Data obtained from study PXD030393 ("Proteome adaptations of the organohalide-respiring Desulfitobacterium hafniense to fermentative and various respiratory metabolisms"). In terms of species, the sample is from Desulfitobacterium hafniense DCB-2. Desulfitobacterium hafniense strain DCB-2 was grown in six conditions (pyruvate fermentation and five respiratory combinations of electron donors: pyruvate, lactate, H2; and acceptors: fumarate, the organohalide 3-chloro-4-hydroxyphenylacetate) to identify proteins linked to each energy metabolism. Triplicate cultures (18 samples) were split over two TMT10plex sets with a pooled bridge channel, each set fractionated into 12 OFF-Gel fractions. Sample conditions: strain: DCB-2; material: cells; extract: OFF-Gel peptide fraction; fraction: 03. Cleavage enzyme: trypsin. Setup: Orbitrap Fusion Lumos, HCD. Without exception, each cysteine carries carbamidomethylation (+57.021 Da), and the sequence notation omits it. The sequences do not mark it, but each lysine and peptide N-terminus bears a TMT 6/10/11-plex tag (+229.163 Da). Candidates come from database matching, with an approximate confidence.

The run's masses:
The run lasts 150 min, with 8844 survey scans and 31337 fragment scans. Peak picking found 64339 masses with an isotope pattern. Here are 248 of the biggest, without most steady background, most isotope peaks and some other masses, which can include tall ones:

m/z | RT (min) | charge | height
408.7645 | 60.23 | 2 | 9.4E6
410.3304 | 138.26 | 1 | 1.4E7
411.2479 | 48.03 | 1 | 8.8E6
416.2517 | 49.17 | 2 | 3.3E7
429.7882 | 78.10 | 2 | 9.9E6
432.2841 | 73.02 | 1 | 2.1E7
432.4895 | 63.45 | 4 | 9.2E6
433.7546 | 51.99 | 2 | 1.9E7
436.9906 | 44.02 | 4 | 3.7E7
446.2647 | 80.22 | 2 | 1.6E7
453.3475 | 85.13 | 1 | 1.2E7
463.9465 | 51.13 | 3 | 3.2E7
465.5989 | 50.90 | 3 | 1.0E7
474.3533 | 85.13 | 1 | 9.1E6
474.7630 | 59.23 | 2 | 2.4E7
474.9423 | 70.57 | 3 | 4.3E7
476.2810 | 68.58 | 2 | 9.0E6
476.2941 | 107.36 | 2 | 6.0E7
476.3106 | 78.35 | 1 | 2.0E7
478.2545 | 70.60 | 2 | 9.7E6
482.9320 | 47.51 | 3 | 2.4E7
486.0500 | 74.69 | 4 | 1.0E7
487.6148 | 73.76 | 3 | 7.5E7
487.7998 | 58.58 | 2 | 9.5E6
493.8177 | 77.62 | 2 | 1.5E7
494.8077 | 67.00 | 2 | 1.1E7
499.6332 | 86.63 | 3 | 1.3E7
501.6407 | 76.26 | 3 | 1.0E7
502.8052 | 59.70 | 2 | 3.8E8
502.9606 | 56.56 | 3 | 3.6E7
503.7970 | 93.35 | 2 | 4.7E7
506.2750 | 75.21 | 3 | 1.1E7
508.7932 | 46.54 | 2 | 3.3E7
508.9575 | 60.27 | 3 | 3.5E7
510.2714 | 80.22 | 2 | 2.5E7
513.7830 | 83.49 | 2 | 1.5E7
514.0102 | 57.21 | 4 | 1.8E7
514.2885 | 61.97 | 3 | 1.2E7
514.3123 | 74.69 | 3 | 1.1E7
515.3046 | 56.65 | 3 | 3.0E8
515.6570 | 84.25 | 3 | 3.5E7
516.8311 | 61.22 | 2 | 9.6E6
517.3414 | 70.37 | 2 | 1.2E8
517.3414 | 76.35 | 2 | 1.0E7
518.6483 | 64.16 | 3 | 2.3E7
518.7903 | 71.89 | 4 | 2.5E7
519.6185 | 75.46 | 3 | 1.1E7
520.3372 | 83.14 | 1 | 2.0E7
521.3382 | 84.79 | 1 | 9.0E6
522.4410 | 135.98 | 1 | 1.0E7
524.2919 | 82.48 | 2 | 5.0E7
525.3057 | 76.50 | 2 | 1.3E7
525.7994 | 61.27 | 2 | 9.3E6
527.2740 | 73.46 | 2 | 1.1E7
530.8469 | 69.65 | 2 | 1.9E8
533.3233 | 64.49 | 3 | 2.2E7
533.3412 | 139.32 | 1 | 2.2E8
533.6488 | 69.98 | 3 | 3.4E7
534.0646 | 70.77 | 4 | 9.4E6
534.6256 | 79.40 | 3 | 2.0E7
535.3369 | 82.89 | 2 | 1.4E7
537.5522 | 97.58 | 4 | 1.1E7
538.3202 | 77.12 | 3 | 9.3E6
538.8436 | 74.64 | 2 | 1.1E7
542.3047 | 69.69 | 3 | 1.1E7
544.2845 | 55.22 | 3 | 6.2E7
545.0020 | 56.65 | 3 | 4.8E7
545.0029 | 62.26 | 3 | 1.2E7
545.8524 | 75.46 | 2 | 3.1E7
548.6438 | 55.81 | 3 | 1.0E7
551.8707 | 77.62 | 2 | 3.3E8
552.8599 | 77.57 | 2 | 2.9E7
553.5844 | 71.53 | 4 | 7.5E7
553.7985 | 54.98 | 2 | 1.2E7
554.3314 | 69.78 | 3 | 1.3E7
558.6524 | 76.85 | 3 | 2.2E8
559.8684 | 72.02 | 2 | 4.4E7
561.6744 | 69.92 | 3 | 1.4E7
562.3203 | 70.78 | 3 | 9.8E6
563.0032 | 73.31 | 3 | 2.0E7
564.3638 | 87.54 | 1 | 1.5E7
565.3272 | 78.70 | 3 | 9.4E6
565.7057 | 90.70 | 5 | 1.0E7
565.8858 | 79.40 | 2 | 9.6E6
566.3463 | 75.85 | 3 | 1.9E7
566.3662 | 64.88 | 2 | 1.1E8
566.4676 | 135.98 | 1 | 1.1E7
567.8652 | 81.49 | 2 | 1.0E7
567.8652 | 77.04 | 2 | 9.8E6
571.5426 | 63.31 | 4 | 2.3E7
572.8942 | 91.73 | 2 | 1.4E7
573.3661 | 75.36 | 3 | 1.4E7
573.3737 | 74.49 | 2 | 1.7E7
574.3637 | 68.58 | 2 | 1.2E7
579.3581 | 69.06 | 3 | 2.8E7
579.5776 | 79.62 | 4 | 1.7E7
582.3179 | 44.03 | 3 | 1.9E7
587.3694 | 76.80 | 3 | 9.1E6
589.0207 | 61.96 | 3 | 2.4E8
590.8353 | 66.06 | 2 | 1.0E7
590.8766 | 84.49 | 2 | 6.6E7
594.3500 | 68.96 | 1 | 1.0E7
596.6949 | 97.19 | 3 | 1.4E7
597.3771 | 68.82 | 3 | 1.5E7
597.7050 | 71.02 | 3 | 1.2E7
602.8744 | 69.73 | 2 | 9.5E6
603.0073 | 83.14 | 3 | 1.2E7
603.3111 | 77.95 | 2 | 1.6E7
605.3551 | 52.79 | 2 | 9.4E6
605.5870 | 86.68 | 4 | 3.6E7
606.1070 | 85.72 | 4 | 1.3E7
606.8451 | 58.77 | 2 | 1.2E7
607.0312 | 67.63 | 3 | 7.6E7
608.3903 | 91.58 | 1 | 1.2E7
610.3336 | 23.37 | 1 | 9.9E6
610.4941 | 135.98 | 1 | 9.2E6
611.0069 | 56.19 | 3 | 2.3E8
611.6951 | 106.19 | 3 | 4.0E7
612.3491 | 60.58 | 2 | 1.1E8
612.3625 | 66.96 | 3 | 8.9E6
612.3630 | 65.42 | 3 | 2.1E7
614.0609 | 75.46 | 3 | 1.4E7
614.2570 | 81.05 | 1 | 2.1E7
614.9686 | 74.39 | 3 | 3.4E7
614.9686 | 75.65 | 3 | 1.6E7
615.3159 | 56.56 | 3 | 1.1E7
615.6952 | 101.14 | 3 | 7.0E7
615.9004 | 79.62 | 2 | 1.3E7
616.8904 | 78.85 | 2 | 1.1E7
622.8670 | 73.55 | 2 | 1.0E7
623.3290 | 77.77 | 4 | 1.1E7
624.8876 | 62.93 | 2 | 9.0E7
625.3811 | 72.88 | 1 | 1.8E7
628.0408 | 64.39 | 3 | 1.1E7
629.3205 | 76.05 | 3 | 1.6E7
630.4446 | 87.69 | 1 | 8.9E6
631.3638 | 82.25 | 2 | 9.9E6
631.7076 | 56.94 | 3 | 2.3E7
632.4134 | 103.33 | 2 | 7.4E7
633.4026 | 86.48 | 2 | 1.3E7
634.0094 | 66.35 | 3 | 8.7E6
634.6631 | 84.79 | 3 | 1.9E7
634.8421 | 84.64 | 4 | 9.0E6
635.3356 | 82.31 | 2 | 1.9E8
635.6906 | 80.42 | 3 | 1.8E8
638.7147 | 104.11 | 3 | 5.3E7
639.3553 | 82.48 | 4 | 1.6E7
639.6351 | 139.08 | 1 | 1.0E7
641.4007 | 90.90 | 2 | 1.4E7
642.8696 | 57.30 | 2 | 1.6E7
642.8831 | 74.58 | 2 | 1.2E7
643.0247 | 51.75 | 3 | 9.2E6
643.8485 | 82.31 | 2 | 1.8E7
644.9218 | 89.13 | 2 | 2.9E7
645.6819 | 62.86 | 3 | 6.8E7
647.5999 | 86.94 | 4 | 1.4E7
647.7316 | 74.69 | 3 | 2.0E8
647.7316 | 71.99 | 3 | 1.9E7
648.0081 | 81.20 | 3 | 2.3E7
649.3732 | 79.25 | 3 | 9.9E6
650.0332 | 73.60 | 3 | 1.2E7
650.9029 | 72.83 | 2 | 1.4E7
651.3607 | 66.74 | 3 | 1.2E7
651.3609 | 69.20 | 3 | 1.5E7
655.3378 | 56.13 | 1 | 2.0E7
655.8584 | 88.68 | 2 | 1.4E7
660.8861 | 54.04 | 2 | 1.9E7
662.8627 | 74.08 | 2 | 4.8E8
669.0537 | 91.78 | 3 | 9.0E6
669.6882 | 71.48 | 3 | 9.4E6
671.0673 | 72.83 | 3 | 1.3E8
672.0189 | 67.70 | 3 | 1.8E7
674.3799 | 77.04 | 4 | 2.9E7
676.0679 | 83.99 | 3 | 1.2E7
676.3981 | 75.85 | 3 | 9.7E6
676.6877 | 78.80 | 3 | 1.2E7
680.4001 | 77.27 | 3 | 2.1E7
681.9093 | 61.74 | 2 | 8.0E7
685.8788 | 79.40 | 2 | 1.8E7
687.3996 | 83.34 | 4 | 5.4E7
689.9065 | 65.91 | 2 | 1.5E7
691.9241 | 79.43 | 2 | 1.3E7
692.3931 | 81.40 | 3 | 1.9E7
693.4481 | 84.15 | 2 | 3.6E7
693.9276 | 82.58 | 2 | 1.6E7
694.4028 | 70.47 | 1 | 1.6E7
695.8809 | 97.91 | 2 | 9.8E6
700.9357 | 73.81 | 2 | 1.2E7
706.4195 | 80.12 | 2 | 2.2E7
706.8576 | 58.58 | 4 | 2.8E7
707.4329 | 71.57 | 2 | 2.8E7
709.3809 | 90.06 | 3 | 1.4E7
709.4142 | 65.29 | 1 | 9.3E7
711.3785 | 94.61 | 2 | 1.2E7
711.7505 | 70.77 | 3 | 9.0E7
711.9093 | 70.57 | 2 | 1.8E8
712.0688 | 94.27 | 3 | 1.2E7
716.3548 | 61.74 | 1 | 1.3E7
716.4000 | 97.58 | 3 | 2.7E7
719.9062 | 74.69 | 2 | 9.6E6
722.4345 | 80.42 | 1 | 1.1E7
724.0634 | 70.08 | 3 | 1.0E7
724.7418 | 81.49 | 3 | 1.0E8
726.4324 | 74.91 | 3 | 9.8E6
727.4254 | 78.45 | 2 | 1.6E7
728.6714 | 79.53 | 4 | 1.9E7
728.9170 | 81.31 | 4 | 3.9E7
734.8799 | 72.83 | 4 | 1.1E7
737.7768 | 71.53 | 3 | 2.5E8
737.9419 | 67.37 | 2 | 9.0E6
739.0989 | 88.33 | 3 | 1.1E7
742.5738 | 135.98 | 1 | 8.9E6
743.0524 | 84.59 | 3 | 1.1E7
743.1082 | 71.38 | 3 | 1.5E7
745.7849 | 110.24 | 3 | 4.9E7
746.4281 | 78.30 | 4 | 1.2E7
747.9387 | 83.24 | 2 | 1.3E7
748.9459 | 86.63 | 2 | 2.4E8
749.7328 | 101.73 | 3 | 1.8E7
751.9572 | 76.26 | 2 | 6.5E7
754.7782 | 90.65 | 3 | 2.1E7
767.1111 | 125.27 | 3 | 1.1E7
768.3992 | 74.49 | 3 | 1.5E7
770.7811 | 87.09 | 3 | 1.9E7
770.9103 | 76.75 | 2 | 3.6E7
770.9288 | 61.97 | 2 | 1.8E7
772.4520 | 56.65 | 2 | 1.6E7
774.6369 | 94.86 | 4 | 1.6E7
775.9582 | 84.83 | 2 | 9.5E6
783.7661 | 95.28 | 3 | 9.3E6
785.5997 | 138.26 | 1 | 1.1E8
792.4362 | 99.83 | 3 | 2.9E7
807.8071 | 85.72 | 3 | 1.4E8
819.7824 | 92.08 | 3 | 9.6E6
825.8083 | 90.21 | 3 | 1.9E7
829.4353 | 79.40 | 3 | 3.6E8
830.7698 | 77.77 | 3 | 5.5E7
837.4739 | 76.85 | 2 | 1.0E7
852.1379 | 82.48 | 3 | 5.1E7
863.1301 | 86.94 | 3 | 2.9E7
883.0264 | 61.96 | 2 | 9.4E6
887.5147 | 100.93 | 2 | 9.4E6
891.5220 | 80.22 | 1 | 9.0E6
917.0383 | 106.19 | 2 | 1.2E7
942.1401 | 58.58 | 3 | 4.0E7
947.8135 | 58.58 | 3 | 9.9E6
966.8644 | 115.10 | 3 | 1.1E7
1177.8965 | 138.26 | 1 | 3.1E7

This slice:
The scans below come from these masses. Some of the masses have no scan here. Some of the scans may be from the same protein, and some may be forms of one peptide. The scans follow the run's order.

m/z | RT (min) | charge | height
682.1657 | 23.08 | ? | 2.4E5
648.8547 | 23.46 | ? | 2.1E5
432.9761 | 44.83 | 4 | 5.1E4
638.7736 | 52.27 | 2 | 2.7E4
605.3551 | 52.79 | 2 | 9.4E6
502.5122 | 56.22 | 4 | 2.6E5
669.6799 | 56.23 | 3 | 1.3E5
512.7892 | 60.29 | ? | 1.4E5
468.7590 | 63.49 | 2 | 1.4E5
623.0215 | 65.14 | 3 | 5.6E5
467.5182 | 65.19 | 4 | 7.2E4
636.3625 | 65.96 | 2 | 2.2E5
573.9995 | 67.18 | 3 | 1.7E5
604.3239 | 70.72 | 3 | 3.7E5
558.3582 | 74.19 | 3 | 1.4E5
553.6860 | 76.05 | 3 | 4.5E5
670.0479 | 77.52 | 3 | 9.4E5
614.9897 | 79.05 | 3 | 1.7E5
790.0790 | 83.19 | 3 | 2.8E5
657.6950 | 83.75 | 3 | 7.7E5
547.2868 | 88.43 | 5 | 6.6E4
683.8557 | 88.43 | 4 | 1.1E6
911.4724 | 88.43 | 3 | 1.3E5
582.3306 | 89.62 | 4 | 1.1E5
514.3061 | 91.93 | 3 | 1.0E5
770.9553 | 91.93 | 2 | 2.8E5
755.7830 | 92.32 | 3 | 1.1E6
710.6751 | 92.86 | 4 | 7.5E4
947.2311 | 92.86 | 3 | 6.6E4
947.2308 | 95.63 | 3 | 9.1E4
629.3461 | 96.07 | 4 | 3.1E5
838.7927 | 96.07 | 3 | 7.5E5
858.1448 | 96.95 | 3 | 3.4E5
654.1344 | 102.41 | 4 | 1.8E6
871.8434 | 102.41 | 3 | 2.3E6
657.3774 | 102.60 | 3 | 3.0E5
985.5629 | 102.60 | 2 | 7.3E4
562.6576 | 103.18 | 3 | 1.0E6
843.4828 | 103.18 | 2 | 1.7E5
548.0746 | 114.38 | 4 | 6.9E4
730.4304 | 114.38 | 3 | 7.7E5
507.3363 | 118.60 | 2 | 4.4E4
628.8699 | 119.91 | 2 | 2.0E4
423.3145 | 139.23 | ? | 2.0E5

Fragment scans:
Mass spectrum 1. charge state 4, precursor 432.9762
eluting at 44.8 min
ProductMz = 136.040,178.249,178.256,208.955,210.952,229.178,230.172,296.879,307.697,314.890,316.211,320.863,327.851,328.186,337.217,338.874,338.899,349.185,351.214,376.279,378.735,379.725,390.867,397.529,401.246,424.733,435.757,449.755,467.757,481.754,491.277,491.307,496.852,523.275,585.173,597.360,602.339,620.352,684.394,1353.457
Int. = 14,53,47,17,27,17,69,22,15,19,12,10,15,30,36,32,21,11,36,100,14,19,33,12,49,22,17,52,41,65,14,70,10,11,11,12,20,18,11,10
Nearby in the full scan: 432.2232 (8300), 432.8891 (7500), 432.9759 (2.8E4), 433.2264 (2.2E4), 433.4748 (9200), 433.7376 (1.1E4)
Potential peptides:
1. RVESM[+15.9949]NM[+15.9949]EDK | 0.99
Fragment matches: y1 at 376.279 | y2 at 491.307 | y3 at 620.352 | b3 2+ at 307.697 | b4 2+ at 351.214 | b5 2+ at 424.733 | b6 2+ at 481.754 | y3-H2O at 602.339 | b3-NH3 at 597.360 | b4-NH3 at 684.394 | intact tag at 230.172

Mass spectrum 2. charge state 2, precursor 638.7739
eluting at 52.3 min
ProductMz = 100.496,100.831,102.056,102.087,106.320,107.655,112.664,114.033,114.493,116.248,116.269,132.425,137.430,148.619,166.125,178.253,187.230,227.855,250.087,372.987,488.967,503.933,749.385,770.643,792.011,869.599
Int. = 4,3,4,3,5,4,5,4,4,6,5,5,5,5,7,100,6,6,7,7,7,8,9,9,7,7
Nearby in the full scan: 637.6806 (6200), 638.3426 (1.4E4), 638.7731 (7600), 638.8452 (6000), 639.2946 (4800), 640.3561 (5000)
Potential peptides: unassigned

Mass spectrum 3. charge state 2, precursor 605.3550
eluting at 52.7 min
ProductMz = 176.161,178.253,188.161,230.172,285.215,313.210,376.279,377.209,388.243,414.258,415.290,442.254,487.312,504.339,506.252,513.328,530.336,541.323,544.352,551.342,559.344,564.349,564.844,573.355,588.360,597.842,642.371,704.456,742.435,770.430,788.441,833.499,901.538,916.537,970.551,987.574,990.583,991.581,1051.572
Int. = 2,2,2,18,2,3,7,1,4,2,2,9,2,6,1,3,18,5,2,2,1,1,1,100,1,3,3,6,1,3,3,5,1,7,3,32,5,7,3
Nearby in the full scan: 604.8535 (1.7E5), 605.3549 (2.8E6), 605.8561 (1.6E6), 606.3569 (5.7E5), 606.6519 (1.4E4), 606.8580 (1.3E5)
Potential peptides:
1. GLSTDMK | 0.30
Fragment matches: y1 at 376.279 | b3 at 487.312 | b4 at 588.360 | intact tag at 230.172

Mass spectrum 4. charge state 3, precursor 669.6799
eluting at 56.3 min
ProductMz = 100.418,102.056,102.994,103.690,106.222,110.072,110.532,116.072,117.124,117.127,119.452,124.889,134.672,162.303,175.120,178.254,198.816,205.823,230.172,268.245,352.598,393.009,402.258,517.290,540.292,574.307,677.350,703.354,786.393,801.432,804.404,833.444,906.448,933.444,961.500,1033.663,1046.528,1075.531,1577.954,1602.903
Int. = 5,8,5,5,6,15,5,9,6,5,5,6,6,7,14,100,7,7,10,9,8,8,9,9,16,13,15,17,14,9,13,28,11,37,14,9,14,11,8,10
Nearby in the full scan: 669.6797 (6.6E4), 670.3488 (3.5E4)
Potential peptides:
1. TADGETEIQGVHHIDR | 0.99
Fragment matches: y1 at 175.120 | y4 at 540.292 | y5 at 677.350 | y7 at 833.444 | y8 at 961.500 | b2 at 402.258 | b3 at 517.290 | b4 at 574.307 | b5 at 703.354 | b6 at 804.404 | b7 at 933.444 | b8 at 1046.528 | b6-H2O at 786.393 | E immonium at 102.056 | H immonium at 110.072 | intact tag at 230.172

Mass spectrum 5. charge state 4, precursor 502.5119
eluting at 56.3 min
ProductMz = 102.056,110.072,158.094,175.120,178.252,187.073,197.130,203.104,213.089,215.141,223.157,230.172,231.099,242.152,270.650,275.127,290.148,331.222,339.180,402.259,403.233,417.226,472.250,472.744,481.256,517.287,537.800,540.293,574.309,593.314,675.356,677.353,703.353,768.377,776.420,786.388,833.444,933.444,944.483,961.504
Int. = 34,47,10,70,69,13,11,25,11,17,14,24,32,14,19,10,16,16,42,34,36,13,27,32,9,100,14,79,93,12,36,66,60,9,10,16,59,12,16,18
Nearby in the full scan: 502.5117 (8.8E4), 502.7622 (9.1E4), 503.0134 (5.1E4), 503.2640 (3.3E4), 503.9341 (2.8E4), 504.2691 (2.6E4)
Same neutral mass as scan 4, in a different charge state and at about the same time. Recurring here: that scan's b4, b5, b7, y1, y4, y5, y7 and y8.
Potential peptides:
1. TADGETEIQGVHHIDR | 0.99
Fragment matches: y1 at 175.120 | y2 at 290.148 | y3 at 403.233 | y4 at 540.293 | y4 2+ at 270.650 | y5 at 677.353 | y5 2+ at 339.180 | y6 at 776.420 | y7 at 833.444 | y7 2+ at 417.226 | y8 at 961.504 | y8 2+ at 481.256 | y9 2+ at 537.800 | b1 at 331.222 | b2 at 402.259 | b3 at 517.287 | b4 at 574.309 | b5 at 703.353 | b7 at 933.444 | y1-NH3 at 158.094 | y8-NH3 at 944.483 | y8-H2O 2+ at 472.250 | y8-NH3 2+ at 472.744 | y10-H2O 2+ at 593.314 | b6-H2O at 786.388 | a5 at 675.356 | AD internal at 187.073 | ET-CO internal at 203.104 | ET-H2O internal at 213.089 | ET internal at 231.099 | IQ internal at 242.152 | HH internal at 275.127 | E immonium at 102.056 | H immonium at 110.072 | intact tag at 230.172

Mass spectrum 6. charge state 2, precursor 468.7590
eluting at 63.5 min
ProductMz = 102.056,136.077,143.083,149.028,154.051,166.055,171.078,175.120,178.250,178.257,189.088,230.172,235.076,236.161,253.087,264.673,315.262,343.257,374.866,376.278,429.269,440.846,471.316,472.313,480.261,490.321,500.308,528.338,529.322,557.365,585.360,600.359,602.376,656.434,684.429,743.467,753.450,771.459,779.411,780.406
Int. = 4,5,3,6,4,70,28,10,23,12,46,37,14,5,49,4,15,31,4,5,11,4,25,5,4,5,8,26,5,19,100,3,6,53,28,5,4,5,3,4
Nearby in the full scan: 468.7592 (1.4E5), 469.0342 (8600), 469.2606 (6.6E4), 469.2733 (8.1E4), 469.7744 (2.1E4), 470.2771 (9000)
Potential peptides:
1. LQGGVSM[+15.9949] | 0.99
Fragment matches: y1 at 166.055 | y2 at 253.087 | b1 at 343.257 | b2 at 471.316 | b3 at 528.338 | b4 at 585.360 | b5 at 684.429 | b6 at 771.459 | y1-CH4SO at 102.056 | y2-CH4SO at 189.088 | y2-H2O at 235.076 | b6-H2O at 753.450 | a1 at 315.262 | a4 at 557.365 | a5 at 656.434 | a6 at 743.467 | intact tag at 230.172

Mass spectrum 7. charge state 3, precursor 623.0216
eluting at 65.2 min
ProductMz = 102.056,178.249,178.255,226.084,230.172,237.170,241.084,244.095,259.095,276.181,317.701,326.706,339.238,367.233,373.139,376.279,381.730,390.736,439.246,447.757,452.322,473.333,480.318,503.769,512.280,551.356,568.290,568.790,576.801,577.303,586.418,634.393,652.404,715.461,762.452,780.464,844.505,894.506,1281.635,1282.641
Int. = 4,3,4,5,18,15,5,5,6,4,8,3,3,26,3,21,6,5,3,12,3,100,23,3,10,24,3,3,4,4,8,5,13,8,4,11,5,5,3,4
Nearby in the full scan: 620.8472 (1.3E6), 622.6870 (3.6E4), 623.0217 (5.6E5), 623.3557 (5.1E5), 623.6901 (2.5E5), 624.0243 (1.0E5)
Potential peptides:
1. HIATQNEEELPK | 0.99
Fragment matches: y1 at 376.279 | y2 at 473.333 | y2 2+ at 237.170 | y3 at 586.418 | y4 at 715.461 | y5 at 844.505 | b1 at 367.233 | b2 at 480.318 | b3 at 551.356 | b3 2+ at 276.181 | b4 at 652.404 | b4 2+ at 326.706 | b5 at 780.464 | b5 2+ at 390.736 | b6 at 894.506 | b6 2+ at 447.757 | b7 2+ at 512.280 | b8 2+ at 576.801 | b9 at 1281.635 | b4-H2O at 634.393 | b4-H2O 2+ at 317.701 | b5-H2O at 762.452 | b5-H2O 2+ at 381.730 | b6-NH3 2+ at 439.246 | b7-NH3 2+ at 503.769 | b8-NH3 2+ at 568.290 | a1 at 339.238 | a2 at 452.322 | NE-H2O internal at 226.084 | EE-H2O internal at 241.084 | NE internal at 244.095 | EE internal at 259.095 | NEE internal at 373.139 | E immonium at 102.056 | intact tag at 230.172 | b8-NH3 2+ M+1 at 568.790 | b8 2+ M+1 at 577.303 | b9 M+1 at 1282.641

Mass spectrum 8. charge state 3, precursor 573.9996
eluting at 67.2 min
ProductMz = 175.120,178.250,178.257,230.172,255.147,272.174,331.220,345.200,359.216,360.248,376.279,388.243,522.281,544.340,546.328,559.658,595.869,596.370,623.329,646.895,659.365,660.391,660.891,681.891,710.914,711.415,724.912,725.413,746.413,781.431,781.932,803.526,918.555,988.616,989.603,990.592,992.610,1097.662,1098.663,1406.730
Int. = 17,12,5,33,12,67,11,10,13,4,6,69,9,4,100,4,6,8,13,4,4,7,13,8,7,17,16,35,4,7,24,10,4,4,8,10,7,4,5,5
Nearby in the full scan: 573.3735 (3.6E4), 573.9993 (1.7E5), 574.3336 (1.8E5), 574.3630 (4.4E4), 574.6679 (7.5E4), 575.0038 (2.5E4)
Potential peptides:
1. EYTPLKEEPR | 0.99
Fragment matches: y1 at 175.120 | y2 at 272.174 | y7 at 1097.662 | b1 at 359.216 | b2 at 522.281 | b3 at 623.329 | b6 2+ at 595.869 | b7 2+ at 660.391 | b8 2+ at 724.912 | y2-NH3 at 255.147 | a1 at 331.220 | intact tag at 230.172 | b6 2+ M+1 at 596.370 | y7 M+1 at 1098.663

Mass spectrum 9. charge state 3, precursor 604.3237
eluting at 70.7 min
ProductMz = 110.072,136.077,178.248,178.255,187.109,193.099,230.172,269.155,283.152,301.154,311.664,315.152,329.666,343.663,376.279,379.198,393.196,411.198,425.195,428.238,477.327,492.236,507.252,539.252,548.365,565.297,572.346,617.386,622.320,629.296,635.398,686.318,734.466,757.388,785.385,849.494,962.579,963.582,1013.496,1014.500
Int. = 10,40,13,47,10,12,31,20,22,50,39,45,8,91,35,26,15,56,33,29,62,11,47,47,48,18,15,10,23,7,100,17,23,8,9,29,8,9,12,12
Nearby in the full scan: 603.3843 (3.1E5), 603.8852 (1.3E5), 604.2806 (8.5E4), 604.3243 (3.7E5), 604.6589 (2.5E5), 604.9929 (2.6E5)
Potential peptides:
1. M[+15.9949]DHGYLDVSATK | 0.99
Fragment matches: y1 at 376.279 | y2 at 477.327 | y3 at 548.365 | y4 at 635.398 | y5 at 734.466 | y6 at 849.494 | y7 at 962.579 | b2 at 492.236 | b3 at 629.296 | b3 2+ at 315.152 | b4 at 686.318 | b4 2+ at 343.663 | b5 2+ at 425.195 | b7 2+ at 539.252 | y4-H2O at 617.386 | b2-CH4SO at 428.238 | b3-CH4SO at 565.297 | b4-CH4SO at 622.320 | b5-CH4SO at 785.385 | b7-CH4SO at 1013.496 | VS internal at 187.109 | H immonium at 110.072 | Y immonium at 136.077 | intact tag at 230.172 | y7 M+1 at 963.582 | b7-CH4SO M+1 at 1014.500

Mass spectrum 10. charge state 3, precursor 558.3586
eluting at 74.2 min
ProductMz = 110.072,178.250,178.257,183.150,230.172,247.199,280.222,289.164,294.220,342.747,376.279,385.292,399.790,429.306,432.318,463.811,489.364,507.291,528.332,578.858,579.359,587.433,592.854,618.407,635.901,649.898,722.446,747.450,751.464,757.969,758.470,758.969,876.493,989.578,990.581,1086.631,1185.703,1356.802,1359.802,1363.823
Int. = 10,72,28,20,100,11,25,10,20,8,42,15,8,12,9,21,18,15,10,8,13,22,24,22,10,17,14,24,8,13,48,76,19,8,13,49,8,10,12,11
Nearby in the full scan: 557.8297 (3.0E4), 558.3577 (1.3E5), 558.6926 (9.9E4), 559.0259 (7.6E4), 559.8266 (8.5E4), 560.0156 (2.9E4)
Potential peptides:
1. KPIEEELK | 0.99
Fragment matches: y1 at 376.279 | y2 at 489.364 | y3 at 618.407 | y4 at 747.450 | y5 at 876.493 | y6 at 989.578 | y7 at 1086.631 | b1 at 587.433 | b1 2+ at 294.220 | b2 2+ at 342.747 | b4 2+ at 463.811 | b5 2+ at 528.332 | b6 2+ at 592.854 | intact tag at 230.172

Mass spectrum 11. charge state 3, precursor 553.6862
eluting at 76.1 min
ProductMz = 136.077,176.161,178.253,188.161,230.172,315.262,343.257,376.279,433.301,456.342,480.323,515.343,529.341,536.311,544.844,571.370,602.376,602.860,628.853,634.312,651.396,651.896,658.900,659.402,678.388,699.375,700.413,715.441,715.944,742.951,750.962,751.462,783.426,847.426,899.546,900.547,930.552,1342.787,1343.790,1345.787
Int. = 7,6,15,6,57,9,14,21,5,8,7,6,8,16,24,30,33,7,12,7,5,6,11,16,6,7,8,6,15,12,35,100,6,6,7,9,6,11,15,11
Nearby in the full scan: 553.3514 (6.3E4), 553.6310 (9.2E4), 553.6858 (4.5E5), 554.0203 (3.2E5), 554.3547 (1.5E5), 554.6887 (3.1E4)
Potential peptides:
1. LLDEKPEK | 0.95
Fragment matches: y1 at 376.279 | y3 at 602.376 | y4 2+ at 480.323 | y5 2+ at 544.844 | y7 2+ at 658.900 | b1 at 343.257 | b2 at 456.342 | b3 at 571.370 | b4 at 700.413 | b5 2+ at 529.341 | a1 at 315.262 | intact tag at 230.172 | y7 2+ M+1 at 659.402

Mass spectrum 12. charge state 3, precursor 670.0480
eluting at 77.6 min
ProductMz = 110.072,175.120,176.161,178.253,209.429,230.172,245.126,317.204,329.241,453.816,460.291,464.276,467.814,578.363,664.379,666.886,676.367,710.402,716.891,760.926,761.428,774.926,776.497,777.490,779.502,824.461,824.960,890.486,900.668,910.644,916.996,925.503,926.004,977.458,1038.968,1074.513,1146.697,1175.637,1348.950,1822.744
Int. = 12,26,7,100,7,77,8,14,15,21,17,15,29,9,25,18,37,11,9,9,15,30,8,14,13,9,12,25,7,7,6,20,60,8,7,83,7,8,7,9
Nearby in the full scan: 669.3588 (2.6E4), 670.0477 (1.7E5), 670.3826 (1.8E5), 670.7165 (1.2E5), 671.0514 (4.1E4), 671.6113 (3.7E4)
Potential peptides:
1. SFLKPGEDSEVVSR | 0.99
Fragment matches: y1 at 175.120 | y4 at 460.291 | y6 at 676.367 | y9 at 977.458 | y10 at 1074.513 | b1 at 317.204 | b2 at 464.276 | b4 2+ at 467.814 | b8 2+ at 666.886 | b9 2+ at 710.402 | b10 2+ at 774.926 | b11 2+ at 824.461 | y2-NH3 at 245.126 | intact tag at 230.172 | b11 2+ M+1 at 824.960

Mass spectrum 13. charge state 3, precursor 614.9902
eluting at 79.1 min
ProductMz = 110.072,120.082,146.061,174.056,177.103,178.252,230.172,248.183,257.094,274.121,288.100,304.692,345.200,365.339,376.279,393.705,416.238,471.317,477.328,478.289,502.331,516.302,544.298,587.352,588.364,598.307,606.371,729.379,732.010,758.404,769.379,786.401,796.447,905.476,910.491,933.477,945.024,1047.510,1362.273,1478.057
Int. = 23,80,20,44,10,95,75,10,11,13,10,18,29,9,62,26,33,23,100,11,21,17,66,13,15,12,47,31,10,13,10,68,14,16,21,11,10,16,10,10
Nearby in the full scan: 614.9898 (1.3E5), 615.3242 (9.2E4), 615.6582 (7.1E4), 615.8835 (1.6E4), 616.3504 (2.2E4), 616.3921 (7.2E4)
Potential peptides: unidentified

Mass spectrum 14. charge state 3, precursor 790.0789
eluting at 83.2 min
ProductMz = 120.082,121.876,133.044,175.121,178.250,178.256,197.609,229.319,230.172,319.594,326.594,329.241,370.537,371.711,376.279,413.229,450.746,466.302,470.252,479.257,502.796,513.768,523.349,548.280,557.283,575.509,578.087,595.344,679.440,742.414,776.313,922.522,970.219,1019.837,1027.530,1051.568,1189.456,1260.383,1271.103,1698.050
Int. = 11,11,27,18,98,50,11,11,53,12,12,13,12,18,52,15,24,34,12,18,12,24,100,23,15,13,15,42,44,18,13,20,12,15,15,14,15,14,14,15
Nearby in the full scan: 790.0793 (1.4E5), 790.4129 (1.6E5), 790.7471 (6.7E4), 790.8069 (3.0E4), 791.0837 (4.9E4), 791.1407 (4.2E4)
Potential peptides:
1. VHEFTGGSCIEENGVFK | 0.99
Fragment matches: y1 at 376.279 | y2 at 523.349 | y4 at 679.440 | y6 at 922.522 | y7 at 1051.568 | b1 at 329.241 | b2 at 466.302 | b3 at 595.344 | b4 at 742.414 | b4 2+ at 371.711 | b6 2+ at 450.746 | b7 2+ at 479.257 | b5-H2O 2+ at 413.229 | b7-H2O 2+ at 470.252 | b8-H2O 2+ at 513.768 | F immonium at 120.082 | C(cam) immonium at 133.044 | intact tag at 230.172

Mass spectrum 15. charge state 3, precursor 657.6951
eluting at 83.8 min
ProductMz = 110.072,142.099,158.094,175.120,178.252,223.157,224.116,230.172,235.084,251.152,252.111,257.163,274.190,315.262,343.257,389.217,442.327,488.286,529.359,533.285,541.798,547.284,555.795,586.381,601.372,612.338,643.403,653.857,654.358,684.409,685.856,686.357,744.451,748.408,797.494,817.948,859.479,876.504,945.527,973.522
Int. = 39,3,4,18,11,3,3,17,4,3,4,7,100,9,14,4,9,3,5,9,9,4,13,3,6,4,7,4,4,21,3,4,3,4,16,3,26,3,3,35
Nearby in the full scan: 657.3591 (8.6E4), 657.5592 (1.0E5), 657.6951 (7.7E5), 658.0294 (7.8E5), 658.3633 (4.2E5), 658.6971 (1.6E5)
Potential peptides:
1. IVSGGTDNHLM[+15.9949]LVDVR | 0.99
Fragment matches: y1 at 175.120 | y2 at 274.190 | y3 at 389.217 | y4 at 488.286 | y5 at 601.372 | y6 at 748.408 | b1 at 343.257 | b2 at 442.327 | b3 at 529.359 | b4 at 586.381 | b5 at 643.403 | b6 at 744.451 | b7 at 859.479 | b8 at 973.522 | b9 2+ at 555.795 | b10 2+ at 612.338 | b11 2+ at 685.856 | y1-NH3 at 158.094 | y2-NH3 at 257.163 | y6-CH4SO at 684.409 | y7-CH4SO at 797.494 | b9-NH3 2+ at 547.284 | a1 at 315.262 | a8 at 945.527 | HL-CO internal at 223.157 | NH-CO internal at 224.116 | HL internal at 251.152 | NH internal at 252.111 | H immonium at 110.072 | intact tag at 230.172 | b11 2+ M+1 at 686.357

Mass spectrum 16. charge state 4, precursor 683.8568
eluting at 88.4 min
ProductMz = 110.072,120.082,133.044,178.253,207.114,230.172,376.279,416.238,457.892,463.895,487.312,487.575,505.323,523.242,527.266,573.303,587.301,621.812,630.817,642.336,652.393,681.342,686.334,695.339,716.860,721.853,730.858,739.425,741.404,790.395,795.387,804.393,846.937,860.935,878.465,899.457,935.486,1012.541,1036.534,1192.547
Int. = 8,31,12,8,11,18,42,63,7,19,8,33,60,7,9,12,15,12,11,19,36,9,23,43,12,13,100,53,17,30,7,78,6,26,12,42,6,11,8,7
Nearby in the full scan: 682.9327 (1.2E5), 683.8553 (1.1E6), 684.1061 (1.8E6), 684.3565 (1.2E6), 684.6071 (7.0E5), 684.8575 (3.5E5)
Potential peptides:
1. ADPEVHGTHSEAFIICSFEK | 0.99
Fragment matches: y1 at 376.279 | y2 at 505.323 | y3 at 652.393 | y4 at 739.425 | y5 at 899.457 | y6 at 1012.541 | b2 at 416.238 | b4 at 642.336 | b5 at 741.404 | b6 at 878.465 | b7 at 935.486 | b8 at 1036.534 | b9 2+ at 587.301 | b10 2+ at 630.817 | b11 2+ at 695.339 | b11 3+ at 463.895 | b12 2+ at 730.858 | b12 3+ at 487.575 | b13 2+ at 804.393 | b14 2+ at 860.935 | y2-H2O at 487.312 | b10-H2O 2+ at 621.812 | b11-H2O 2+ at 686.334 | b12-H2O 2+ at 721.853 | b13-H2O 2+ at 795.387 | H immonium at 110.072 | F immonium at 120.082 | C(cam) immonium at 133.044 | intact tag at 230.172

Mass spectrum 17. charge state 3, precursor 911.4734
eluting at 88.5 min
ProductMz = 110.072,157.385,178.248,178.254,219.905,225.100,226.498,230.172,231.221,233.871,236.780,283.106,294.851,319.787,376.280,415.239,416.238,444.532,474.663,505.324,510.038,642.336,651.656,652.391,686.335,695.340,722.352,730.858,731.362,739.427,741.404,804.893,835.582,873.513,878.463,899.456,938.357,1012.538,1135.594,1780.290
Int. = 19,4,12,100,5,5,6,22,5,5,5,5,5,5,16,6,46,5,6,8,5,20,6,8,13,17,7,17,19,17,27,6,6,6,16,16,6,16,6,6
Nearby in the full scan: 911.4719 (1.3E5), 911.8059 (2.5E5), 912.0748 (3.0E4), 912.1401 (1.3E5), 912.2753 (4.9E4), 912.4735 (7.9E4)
Same neutral mass as scan 16, at another charge and at about the same time. Recurring here: that scan's b11 2+, b12 2+, y1, y2, y3, y4, y5 and y6.
Potential peptides:
1. ADPEVHGTHSEAFIICSFEK | 0.99
Fragment matches: y1 at 376.280 | y2 at 505.324 | y3 at 652.391 | y4 at 739.427 | y5 at 899.456 | y6 at 1012.538 | b2 at 416.238 | b4 at 642.336 | b5 at 741.404 | b6 at 878.463 | b11 2+ at 695.340 | b12 2+ at 730.858 | b11-H2O 2+ at 686.335 | HS internal at 225.100 | H immonium at 110.072 | intact tag at 230.172 | b12 2+ M+1 at 731.362

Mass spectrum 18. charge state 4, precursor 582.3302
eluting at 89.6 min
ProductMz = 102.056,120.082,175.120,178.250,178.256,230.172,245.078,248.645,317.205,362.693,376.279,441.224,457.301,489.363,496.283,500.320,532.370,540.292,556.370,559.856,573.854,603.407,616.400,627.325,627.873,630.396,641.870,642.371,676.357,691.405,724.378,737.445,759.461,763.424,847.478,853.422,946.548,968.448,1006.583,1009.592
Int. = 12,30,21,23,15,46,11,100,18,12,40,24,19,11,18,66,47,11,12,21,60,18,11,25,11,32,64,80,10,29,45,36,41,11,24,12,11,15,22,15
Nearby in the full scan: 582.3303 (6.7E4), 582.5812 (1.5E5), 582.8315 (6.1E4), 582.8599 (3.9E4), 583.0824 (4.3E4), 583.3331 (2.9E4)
Potential peptides:
1. SPLDKFIVDEPSVHER | 0.99
Fragment matches: y1 at 175.120 | y3 at 441.224 | y4 at 540.292 | y5 at 627.325 | y6 at 724.378 | y6 2+ at 362.693 | y7 at 853.422 | y8 at 968.448 | b1 at 317.205 | b4 at 642.371 | b5 2+ at 500.320 | b6 2+ at 573.854 | b7 2+ at 630.396 | b9 2+ at 737.445 | DE internal at 245.078 | E immonium at 102.056 | F immonium at 120.082 | intact tag at 230.172

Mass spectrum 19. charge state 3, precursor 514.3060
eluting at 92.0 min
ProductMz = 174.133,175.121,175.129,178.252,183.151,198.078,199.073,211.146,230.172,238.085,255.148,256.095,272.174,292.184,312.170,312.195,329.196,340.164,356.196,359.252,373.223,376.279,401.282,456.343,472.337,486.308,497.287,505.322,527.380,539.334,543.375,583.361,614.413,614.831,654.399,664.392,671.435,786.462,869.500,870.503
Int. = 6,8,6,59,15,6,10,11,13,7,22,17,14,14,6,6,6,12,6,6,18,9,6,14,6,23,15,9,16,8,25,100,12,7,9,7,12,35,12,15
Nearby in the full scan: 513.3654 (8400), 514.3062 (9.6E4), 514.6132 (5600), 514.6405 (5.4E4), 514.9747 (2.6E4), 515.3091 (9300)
Potential peptides:
1. LVTAGDTAPLTPR | 0.99
Fragment matches: y1 at 175.121 | y2 at 272.174 | y3 at 373.223 | y4 at 486.308 | y5 at 583.361 | y5 2+ at 292.184 | y6 at 654.399 | b3 at 543.375 | b4 at 614.413 | b5 at 671.435 | b6 at 786.462 | y2-NH3 at 255.148 | y3-NH3 at 356.196 | b7-H2O at 869.500 | PL-CO internal at 183.151 | PL internal at 211.146 | PLT internal at 312.195 | intact tag at 230.172

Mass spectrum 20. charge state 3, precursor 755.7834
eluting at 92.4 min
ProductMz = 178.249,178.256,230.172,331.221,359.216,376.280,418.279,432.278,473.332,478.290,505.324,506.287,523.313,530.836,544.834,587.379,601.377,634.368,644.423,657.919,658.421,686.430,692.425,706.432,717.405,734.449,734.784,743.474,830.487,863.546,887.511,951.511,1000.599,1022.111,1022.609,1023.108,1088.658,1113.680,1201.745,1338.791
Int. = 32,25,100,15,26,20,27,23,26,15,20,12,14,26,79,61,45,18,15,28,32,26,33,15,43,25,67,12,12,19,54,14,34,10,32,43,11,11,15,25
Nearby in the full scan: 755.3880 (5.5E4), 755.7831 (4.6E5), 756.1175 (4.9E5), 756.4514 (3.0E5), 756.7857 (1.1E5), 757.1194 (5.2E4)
Potential peptides:
1. EFKPQIIGLM[+15.9949]EEK | 0.99
Fragment matches: y1 at 376.280 | y2 at 505.324 | y3 at 634.368 | y6 at 951.511 | b1 at 359.216 | b2 at 506.287 | b3 at 863.546 | b3 2+ at 432.278 | b5 at 1088.658 | b5 2+ at 544.834 | b6 at 1201.745 | b6 2+ at 601.377 | b7 2+ at 657.919 | b8 2+ at 686.430 | y4-CH4SO at 717.405 | y5-CH4SO at 830.487 | y6-CH4SO at 887.511 | y7-CH4SO at 1000.599 | y8-CH4SO at 1113.680 | y10-CH4SO at 1338.791 | a1 at 331.221 | a2 at 478.290 | prec-CH4SO 3+ at 734.449 | intact tag at 230.172 | b7 2+ M+1 at 658.421

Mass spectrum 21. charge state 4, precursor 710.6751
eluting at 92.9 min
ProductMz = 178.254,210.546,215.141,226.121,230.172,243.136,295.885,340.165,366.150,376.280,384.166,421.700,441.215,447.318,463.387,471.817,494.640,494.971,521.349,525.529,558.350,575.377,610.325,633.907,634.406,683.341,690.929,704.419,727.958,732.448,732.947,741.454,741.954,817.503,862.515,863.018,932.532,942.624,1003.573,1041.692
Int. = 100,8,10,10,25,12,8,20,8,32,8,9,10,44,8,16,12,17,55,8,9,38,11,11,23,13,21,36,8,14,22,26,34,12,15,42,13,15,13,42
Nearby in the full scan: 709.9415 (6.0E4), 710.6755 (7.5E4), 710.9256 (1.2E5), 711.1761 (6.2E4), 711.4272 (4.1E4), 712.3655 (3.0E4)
Potential peptides:
1. KINQVPQNTIEIADLEQAK | 0.99
Fragment matches: y1 at 376.280 | y2 at 447.318 | y3 at 575.377 | y4 at 704.419 | y5 at 817.503 | y6 at 932.532 | y7 at 1003.573 | b4 at 942.624 | b4 2+ at 471.817 | b5 at 1041.692 | b5 2+ at 521.349 | b7 2+ at 633.907 | b8 2+ at 690.929 | b9 2+ at 741.454 | b11 2+ at 862.515 | y3-NH3 at 558.350 | b9-H2O 2+ at 732.448 | b9-NH3 2+ at 732.947 | TI internal at 215.141 | PQ internal at 226.121 | IE internal at 243.136 | PQN internal at 340.165 | PQNT internal at 441.215 | PQNTIE internal at 683.341 | intact tag at 230.172 | b9 2+ M+1 at 741.954

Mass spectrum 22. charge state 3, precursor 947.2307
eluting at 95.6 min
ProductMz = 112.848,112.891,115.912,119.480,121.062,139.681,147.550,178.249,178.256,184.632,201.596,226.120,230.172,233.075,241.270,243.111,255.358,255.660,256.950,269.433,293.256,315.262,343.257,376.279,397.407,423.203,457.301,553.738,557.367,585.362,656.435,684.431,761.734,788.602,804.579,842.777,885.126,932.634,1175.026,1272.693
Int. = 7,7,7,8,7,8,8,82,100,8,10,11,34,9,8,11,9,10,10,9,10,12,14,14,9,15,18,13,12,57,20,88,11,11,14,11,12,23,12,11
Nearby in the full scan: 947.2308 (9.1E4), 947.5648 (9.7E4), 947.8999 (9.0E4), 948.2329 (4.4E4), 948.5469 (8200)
Potential peptides:
1. INQVPQNTIEIADLEQAKK | 0.90
Fragment matches: y1 at 376.279 | y3 at 804.579 | y4 at 932.634 | b1 at 343.257 | b2 at 457.301 | b3 at 585.362 | b4 at 684.431 | a1 at 315.262 | a3 at 557.367 | a4 at 656.435 | intact tag at 230.172

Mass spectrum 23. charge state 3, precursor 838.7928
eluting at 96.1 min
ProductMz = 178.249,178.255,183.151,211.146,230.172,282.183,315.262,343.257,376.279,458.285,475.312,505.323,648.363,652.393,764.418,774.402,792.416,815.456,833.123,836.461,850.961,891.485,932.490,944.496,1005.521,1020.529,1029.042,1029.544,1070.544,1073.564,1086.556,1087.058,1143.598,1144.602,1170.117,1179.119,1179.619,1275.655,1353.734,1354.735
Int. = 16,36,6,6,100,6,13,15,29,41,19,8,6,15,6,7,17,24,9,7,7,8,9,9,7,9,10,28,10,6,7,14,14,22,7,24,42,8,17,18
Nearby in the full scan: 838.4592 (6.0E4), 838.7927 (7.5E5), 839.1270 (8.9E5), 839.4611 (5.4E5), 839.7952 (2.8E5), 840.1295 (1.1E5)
Potential peptides:
1. IDW[+3.9949]GSVNRPIAQEYFEK | 0.90
Fragment matches: y1 at 376.279 | y2 at 505.323 | y3 at 652.393 | y4 at 815.456 | y5 at 944.496 | y7 at 1143.598 | y9 at 1353.734 | y15 2+ at 1029.042 | y16 2+ at 1086.556 | b1 at 343.257 | b2 at 458.285 | b3 at 648.363 | b5 at 792.416 | b6 at 891.485 | b7 at 1005.521 | y15-NH3 2+ at 1020.529 | b5-H2O at 774.402 | b8-NH3 at 1144.602 | b10-NH3 at 1354.735 | a1 at 315.262 | a5 at 764.418 | prec-NH3 3+ at 833.123 | PI-CO internal at 183.151 | PI internal at 211.146 | PIA internal at 282.183 | intact tag at 230.172 | y16 2+ M+1 at 1087.058

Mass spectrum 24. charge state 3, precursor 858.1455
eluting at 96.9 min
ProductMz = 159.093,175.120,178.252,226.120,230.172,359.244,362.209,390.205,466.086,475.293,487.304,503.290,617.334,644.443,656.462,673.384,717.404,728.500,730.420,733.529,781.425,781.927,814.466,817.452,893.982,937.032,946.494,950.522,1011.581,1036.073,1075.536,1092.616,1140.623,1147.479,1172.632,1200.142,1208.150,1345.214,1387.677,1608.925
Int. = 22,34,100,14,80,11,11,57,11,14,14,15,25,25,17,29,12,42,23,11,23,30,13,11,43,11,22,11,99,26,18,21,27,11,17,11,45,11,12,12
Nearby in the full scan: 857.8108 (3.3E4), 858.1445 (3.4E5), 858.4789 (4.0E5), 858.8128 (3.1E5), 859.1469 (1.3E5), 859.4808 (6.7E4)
Potential peptides:
1. CINLSEEKEPQIWQAIR | 0.99
Fragment matches: y1 at 175.120 | y3 at 359.244 | y4 at 487.304 | y5 at 673.384 | y8 at 1011.581 | y9 at 1140.623 | b1 at 390.205 | b2 at 503.290 | b3 at 617.334 | b4 at 730.420 | b5 at 817.452 | b6 at 946.494 | b7 at 1075.536 | b9 2+ at 781.425 | b11 2+ at 893.982 | b12 2+ at 950.522 | y11-H2O at 1608.925 | a1 at 362.209 | a2 at 475.293 | PQ internal at 226.120 | W immonium at 159.093 | intact tag at 230.172 | b9 2+ M+1 at 781.927

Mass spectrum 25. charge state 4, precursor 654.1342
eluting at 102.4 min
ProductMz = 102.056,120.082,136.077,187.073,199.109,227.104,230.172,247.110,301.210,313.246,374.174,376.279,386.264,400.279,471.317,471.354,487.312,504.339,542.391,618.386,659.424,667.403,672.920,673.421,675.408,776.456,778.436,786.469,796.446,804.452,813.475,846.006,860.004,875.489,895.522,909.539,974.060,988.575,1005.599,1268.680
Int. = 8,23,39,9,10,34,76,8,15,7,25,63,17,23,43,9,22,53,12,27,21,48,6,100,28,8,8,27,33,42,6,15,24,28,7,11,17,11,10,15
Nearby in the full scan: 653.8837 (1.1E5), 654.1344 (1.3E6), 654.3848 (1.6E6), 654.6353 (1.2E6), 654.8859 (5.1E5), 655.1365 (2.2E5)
Potential peptides:
1. AVAFGEALKPEFVEYQK | 0.99
Fragment matches: y1 at 376.279 | y2 at 504.339 | y3 at 667.403 | y4 at 796.446 | y5 at 895.522 | y8 at 1268.680 | y9 2+ at 813.475 | b1 at 301.210 | b2 at 400.279 | b3 at 471.317 | b4 at 618.386 | b5 at 675.408 | b6 at 804.452 | b7 at 875.489 | b8 at 988.575 | b9 2+ at 673.421 | b11 2+ at 786.469 | b12 2+ at 860.004 | b13 2+ at 909.539 | b14 2+ at 974.060 | y2-NH3 at 487.312 | y4-H2O at 778.436 | a6 at 776.456 | GE internal at 187.073 | PE-CO internal at 199.109 | PE internal at 227.104 | PEF internal at 374.174 | LK internal at 471.354 | ALK internal at 542.391 | E immonium at 102.056 | F immonium at 120.082 | Y immonium at 136.077 | intact tag at 230.172

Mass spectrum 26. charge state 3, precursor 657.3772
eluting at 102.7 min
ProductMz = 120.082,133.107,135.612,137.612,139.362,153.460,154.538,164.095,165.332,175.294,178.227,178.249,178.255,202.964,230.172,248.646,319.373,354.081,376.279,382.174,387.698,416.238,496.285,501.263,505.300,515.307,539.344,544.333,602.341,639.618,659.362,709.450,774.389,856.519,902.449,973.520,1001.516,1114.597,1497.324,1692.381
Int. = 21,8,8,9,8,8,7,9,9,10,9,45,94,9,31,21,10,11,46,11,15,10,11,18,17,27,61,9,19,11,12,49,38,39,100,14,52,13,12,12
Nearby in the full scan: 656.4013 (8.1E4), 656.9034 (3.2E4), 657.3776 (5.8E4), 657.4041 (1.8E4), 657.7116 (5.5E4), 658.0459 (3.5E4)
Potential peptides:
1. GEVSGDQVIFGIYK | 0.99
Fragment matches: y1 at 376.279 | y2 at 539.344 | y4 at 709.450 | y5 at 856.519 | b2 at 416.238 | b3 at 515.307 | b4 at 602.341 | b5 at 659.362 | b6 at 774.389 | b7 at 902.449 | b8 at 1001.516 | b9 at 1114.597 | a8 at 973.520 | F immonium at 120.082 | intact tag at 230.172

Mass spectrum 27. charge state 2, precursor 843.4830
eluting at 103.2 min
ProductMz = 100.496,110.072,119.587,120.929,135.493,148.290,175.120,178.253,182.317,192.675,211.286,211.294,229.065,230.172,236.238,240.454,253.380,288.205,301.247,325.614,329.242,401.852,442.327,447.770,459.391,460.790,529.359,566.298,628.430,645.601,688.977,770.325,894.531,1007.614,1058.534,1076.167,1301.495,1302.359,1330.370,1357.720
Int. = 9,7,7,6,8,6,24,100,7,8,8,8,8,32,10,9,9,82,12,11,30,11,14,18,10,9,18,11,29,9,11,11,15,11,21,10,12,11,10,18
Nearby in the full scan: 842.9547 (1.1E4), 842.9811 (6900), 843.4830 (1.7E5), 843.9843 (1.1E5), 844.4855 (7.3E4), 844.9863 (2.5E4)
Potential peptides:
1. VLSVHEIFEDIR | 0.99
Fragment matches: y1 at 175.120 | y2 at 288.205 | y8 at 1058.534 | y11 at 1357.720 | b1 at 329.242 | b2 at 442.327 | b3 at 529.359 | b4 at 628.430 | b6 at 894.531 | b6 2+ at 447.770 | b7 at 1007.614 | a1 at 301.247 | H immonium at 110.072 | intact tag at 230.172

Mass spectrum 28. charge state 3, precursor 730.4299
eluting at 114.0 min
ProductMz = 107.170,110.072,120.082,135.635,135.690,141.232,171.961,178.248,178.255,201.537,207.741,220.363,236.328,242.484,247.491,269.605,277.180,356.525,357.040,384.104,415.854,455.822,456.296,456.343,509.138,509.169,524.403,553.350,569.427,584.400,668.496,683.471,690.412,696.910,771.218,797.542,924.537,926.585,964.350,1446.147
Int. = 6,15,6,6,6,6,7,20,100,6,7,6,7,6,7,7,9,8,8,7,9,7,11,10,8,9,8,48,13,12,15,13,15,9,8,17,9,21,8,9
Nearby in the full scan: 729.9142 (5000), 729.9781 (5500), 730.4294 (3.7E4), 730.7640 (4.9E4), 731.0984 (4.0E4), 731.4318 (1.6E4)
Potential peptides:
1. ILLVEEPESFLHPPAIR | 0.99
Fragment matches: y4 at 456.296 | y5 at 553.350 | y5 2+ at 277.180 | y6 at 690.412 | b2 at 456.343 | b3 at 569.427 | b4 at 668.496 | b5 at 797.542 | b6 at 926.585 | H immonium at 110.072 | F immonium at 120.082

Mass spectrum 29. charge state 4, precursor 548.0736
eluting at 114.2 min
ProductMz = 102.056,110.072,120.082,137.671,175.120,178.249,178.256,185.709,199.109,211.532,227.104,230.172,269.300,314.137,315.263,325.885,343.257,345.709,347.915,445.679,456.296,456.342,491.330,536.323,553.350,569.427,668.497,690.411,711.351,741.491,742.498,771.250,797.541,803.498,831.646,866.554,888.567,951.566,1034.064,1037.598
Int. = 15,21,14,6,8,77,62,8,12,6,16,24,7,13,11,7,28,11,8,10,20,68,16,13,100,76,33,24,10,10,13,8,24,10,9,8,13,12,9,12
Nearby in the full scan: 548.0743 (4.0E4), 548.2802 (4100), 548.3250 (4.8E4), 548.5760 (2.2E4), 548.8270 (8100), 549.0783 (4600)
The same neutral mass as scan 28, at another charge and at about the same time. Recurring here: that scan's b2, b3, b4, b5, y4, y5 and y6.
Potential peptides:
1. ILLVEEPESFLHPPAIR | 0.99
Fragment matches: y1 at 175.120 | y4 at 456.296 | y5 at 553.350 | y6 at 690.411 | y6 2+ at 345.709 | y7 at 803.498 | y9 at 1037.598 | b1 at 343.257 | b2 at 456.342 | b3 at 569.427 | b4 at 668.497 | b5 at 797.541 | y5-NH3 at 536.323 | a1 at 315.263 | EP-CO internal at 199.109 | EP internal at 227.104 | PES internal at 314.137 | PESFLH internal at 711.351 | E immonium at 102.056 | H immonium at 110.072 | F immonium at 120.082 | intact tag at 230.172

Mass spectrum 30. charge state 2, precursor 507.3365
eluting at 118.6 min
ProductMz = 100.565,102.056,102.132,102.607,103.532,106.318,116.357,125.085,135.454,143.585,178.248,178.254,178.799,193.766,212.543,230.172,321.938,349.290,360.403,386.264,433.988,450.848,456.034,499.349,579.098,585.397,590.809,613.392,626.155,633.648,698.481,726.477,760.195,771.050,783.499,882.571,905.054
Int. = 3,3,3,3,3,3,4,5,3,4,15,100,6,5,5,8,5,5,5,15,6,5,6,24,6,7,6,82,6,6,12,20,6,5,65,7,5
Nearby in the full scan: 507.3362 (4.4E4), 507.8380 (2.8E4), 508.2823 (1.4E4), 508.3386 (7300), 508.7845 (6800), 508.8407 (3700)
Potential peptides:
1. VGLNLGVL | 0.98
Fragment matches: b2 at 386.264 | b3 at 499.349 | b4 at 613.392 | b5 at 726.477 | b6 at 783.499 | b7 at 882.571 | a4 at 585.397 | a5 at 698.481 | intact tag at 230.172

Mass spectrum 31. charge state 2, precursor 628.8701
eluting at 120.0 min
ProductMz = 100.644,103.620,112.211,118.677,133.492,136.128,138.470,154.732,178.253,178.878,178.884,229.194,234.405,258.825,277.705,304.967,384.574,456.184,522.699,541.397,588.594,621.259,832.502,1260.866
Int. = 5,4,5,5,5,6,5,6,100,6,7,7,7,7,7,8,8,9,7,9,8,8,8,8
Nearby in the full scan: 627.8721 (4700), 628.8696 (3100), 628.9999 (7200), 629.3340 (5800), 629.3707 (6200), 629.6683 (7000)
Potential peptides: unidentified

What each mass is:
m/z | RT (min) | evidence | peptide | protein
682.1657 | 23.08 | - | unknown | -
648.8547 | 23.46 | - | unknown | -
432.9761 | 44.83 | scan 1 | RVESM[+15.9949]NM[+15.9949]EDK | nusG
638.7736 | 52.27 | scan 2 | unknown | -
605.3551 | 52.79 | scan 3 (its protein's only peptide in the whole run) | GLSTDMK (only a guess) | DUF4179 domain-containing protein (B8FQS7), if the peptide is right (rests on one peptide)
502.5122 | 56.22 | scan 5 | TADGETEIQGVHHIDR | murA
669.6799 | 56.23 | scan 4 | TADGETEIQGVHHIDR | murA
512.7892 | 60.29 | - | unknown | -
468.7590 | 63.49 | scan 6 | LQGGVSM[+15.9949] | Glycolate oxidase iron-sulfur subunit (B8FVI7)
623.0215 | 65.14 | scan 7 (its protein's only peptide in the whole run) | HIATQNEEELPK | SnoaL-like domain-containing protein (B8FZW8) (rests on one peptide)
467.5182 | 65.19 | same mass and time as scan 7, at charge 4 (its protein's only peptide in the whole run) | HIATQNEEELPK | SnoaL-like domain-containing protein (B8FZW8) (rests on one peptide)
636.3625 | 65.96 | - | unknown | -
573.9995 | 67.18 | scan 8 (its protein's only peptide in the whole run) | EYTPLKEEPR | Transcriptional regulator, XRE family (B8FRZ5) (rests on one peptide)
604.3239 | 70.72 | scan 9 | M[+15.9949]DHGYLDVSATK | murA
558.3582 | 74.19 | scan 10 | KPIEEELK | polC
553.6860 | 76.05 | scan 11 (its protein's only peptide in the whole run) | LLDEKPEK | ABC transporter related (B8FSR6) (rests on one peptide)
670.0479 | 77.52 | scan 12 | SFLKPGEDSEVVSR | polC
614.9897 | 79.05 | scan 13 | unknown | -
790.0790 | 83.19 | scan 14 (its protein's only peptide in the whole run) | VHEFTGGSCIEENGVFK | Dimethylsulfoxide reductase, chain B (B8FV82) (rests on one peptide)
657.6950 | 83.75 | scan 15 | IVSGGTDNHLM[+15.9949]LVDVR | glyA
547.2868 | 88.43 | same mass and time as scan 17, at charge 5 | ADPEVHGTHSEAFIICSFEK | pckA
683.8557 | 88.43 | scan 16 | ADPEVHGTHSEAFIICSFEK | pckA
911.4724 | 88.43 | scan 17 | ADPEVHGTHSEAFIICSFEK | pckA
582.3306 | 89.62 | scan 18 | SPLDKFIVDEPSVHER | pckA
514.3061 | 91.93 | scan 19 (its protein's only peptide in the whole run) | LVTAGDTAPLTPR | Nickel-dependent hydrogenase large subunit (B8G2D8) (rests on one peptide)
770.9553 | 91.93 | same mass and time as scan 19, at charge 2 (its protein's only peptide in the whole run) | LVTAGDTAPLTPR | Nickel-dependent hydrogenase large subunit (B8G2D8) (rests on one peptide)
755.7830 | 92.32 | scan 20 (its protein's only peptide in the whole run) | EFKPQIIGLM[+15.9949]EEK | dxr (rests on one peptide)
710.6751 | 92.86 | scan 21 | KINQVPQNTIEIADLEQAK | Dhaf_3629
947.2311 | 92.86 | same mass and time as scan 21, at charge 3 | KINQVPQNTIEIADLEQAK | Dhaf_3629
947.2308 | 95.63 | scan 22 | INQVPQNTIEIADLEQAKK | Dhaf_3629
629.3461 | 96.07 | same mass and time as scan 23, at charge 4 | IDW[+3.9949]GSVNRPIAQEYFEK | pckA
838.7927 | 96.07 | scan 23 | IDW[+3.9949]GSVNRPIAQEYFEK | pckA
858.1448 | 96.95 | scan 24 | CINLSEEKEPQIWQAIR | pckA
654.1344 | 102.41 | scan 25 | AVAFGEALKPEFVEYQK | glyA
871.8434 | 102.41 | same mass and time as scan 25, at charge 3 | AVAFGEALKPEFVEYQK | glyA
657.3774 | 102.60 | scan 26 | GEVSGDQVIFGIYK | Pyridoxamine 5'-phosphate oxidase-related FMN-binding (B8FXX7)
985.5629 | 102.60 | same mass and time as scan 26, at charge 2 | GEVSGDQVIFGIYK | Pyridoxamine 5'-phosphate oxidase-related FMN-binding (B8FXX7)
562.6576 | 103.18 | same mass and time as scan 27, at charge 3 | VLSVHEIFEDIR | Probable nitronate monooxygenase (B8FRS1)
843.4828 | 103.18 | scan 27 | VLSVHEIFEDIR | Probable nitronate monooxygenase (B8FRS1)
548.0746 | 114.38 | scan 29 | ILLVEEPESFLHPPAIR | ATP-dependent endonuclease of the OLD family-like protein (B8FVQ2)
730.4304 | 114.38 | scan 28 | ILLVEEPESFLHPPAIR | ATP-dependent endonuclease of the OLD family-like protein (B8FVQ2)
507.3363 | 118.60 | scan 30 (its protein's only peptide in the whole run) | VGLNLGVL | Cobalt transport protein (B8FSB5) (rests on one peptide)
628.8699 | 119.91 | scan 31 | unknown | -
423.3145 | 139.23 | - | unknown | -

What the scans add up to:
- Scans 4, 5 and 9: 2 peptides of UDP-N-acetylglucosamine 1-carboxyvinyltransferase (murA, B8FZ31). These scans cover residues 139-150 and 381-396 of its 416 residues.
- Scans 10 and 12: 2 peptides of DNA polymerase III PolC-type (polC, B8FYI4). These scans cover residues 78-85 and 275-288 of its 1447 residues.
- Scans 15 and 25: 2 peptides of Serine hydroxymethyltransferase (glyA, B8FZ69). These scans cover residues 271-287 and 307-322 of its 417 residues.
- Scans 16, 17, 18, 23 and 24: 4 peptides of Phosphoenolpyruvate carboxykinase (ATP) (pckA, B8FZX0). These scans cover residues 43-75, 149-168 and 260-276 of its 513 residues.
- Scans 21 and 22: 2 peptides of Probable transcriptional regulatory protein Dhaf_3629 (Dhaf_3629, B8FQV9). These scans cover residues 200-219 of its 252 residues.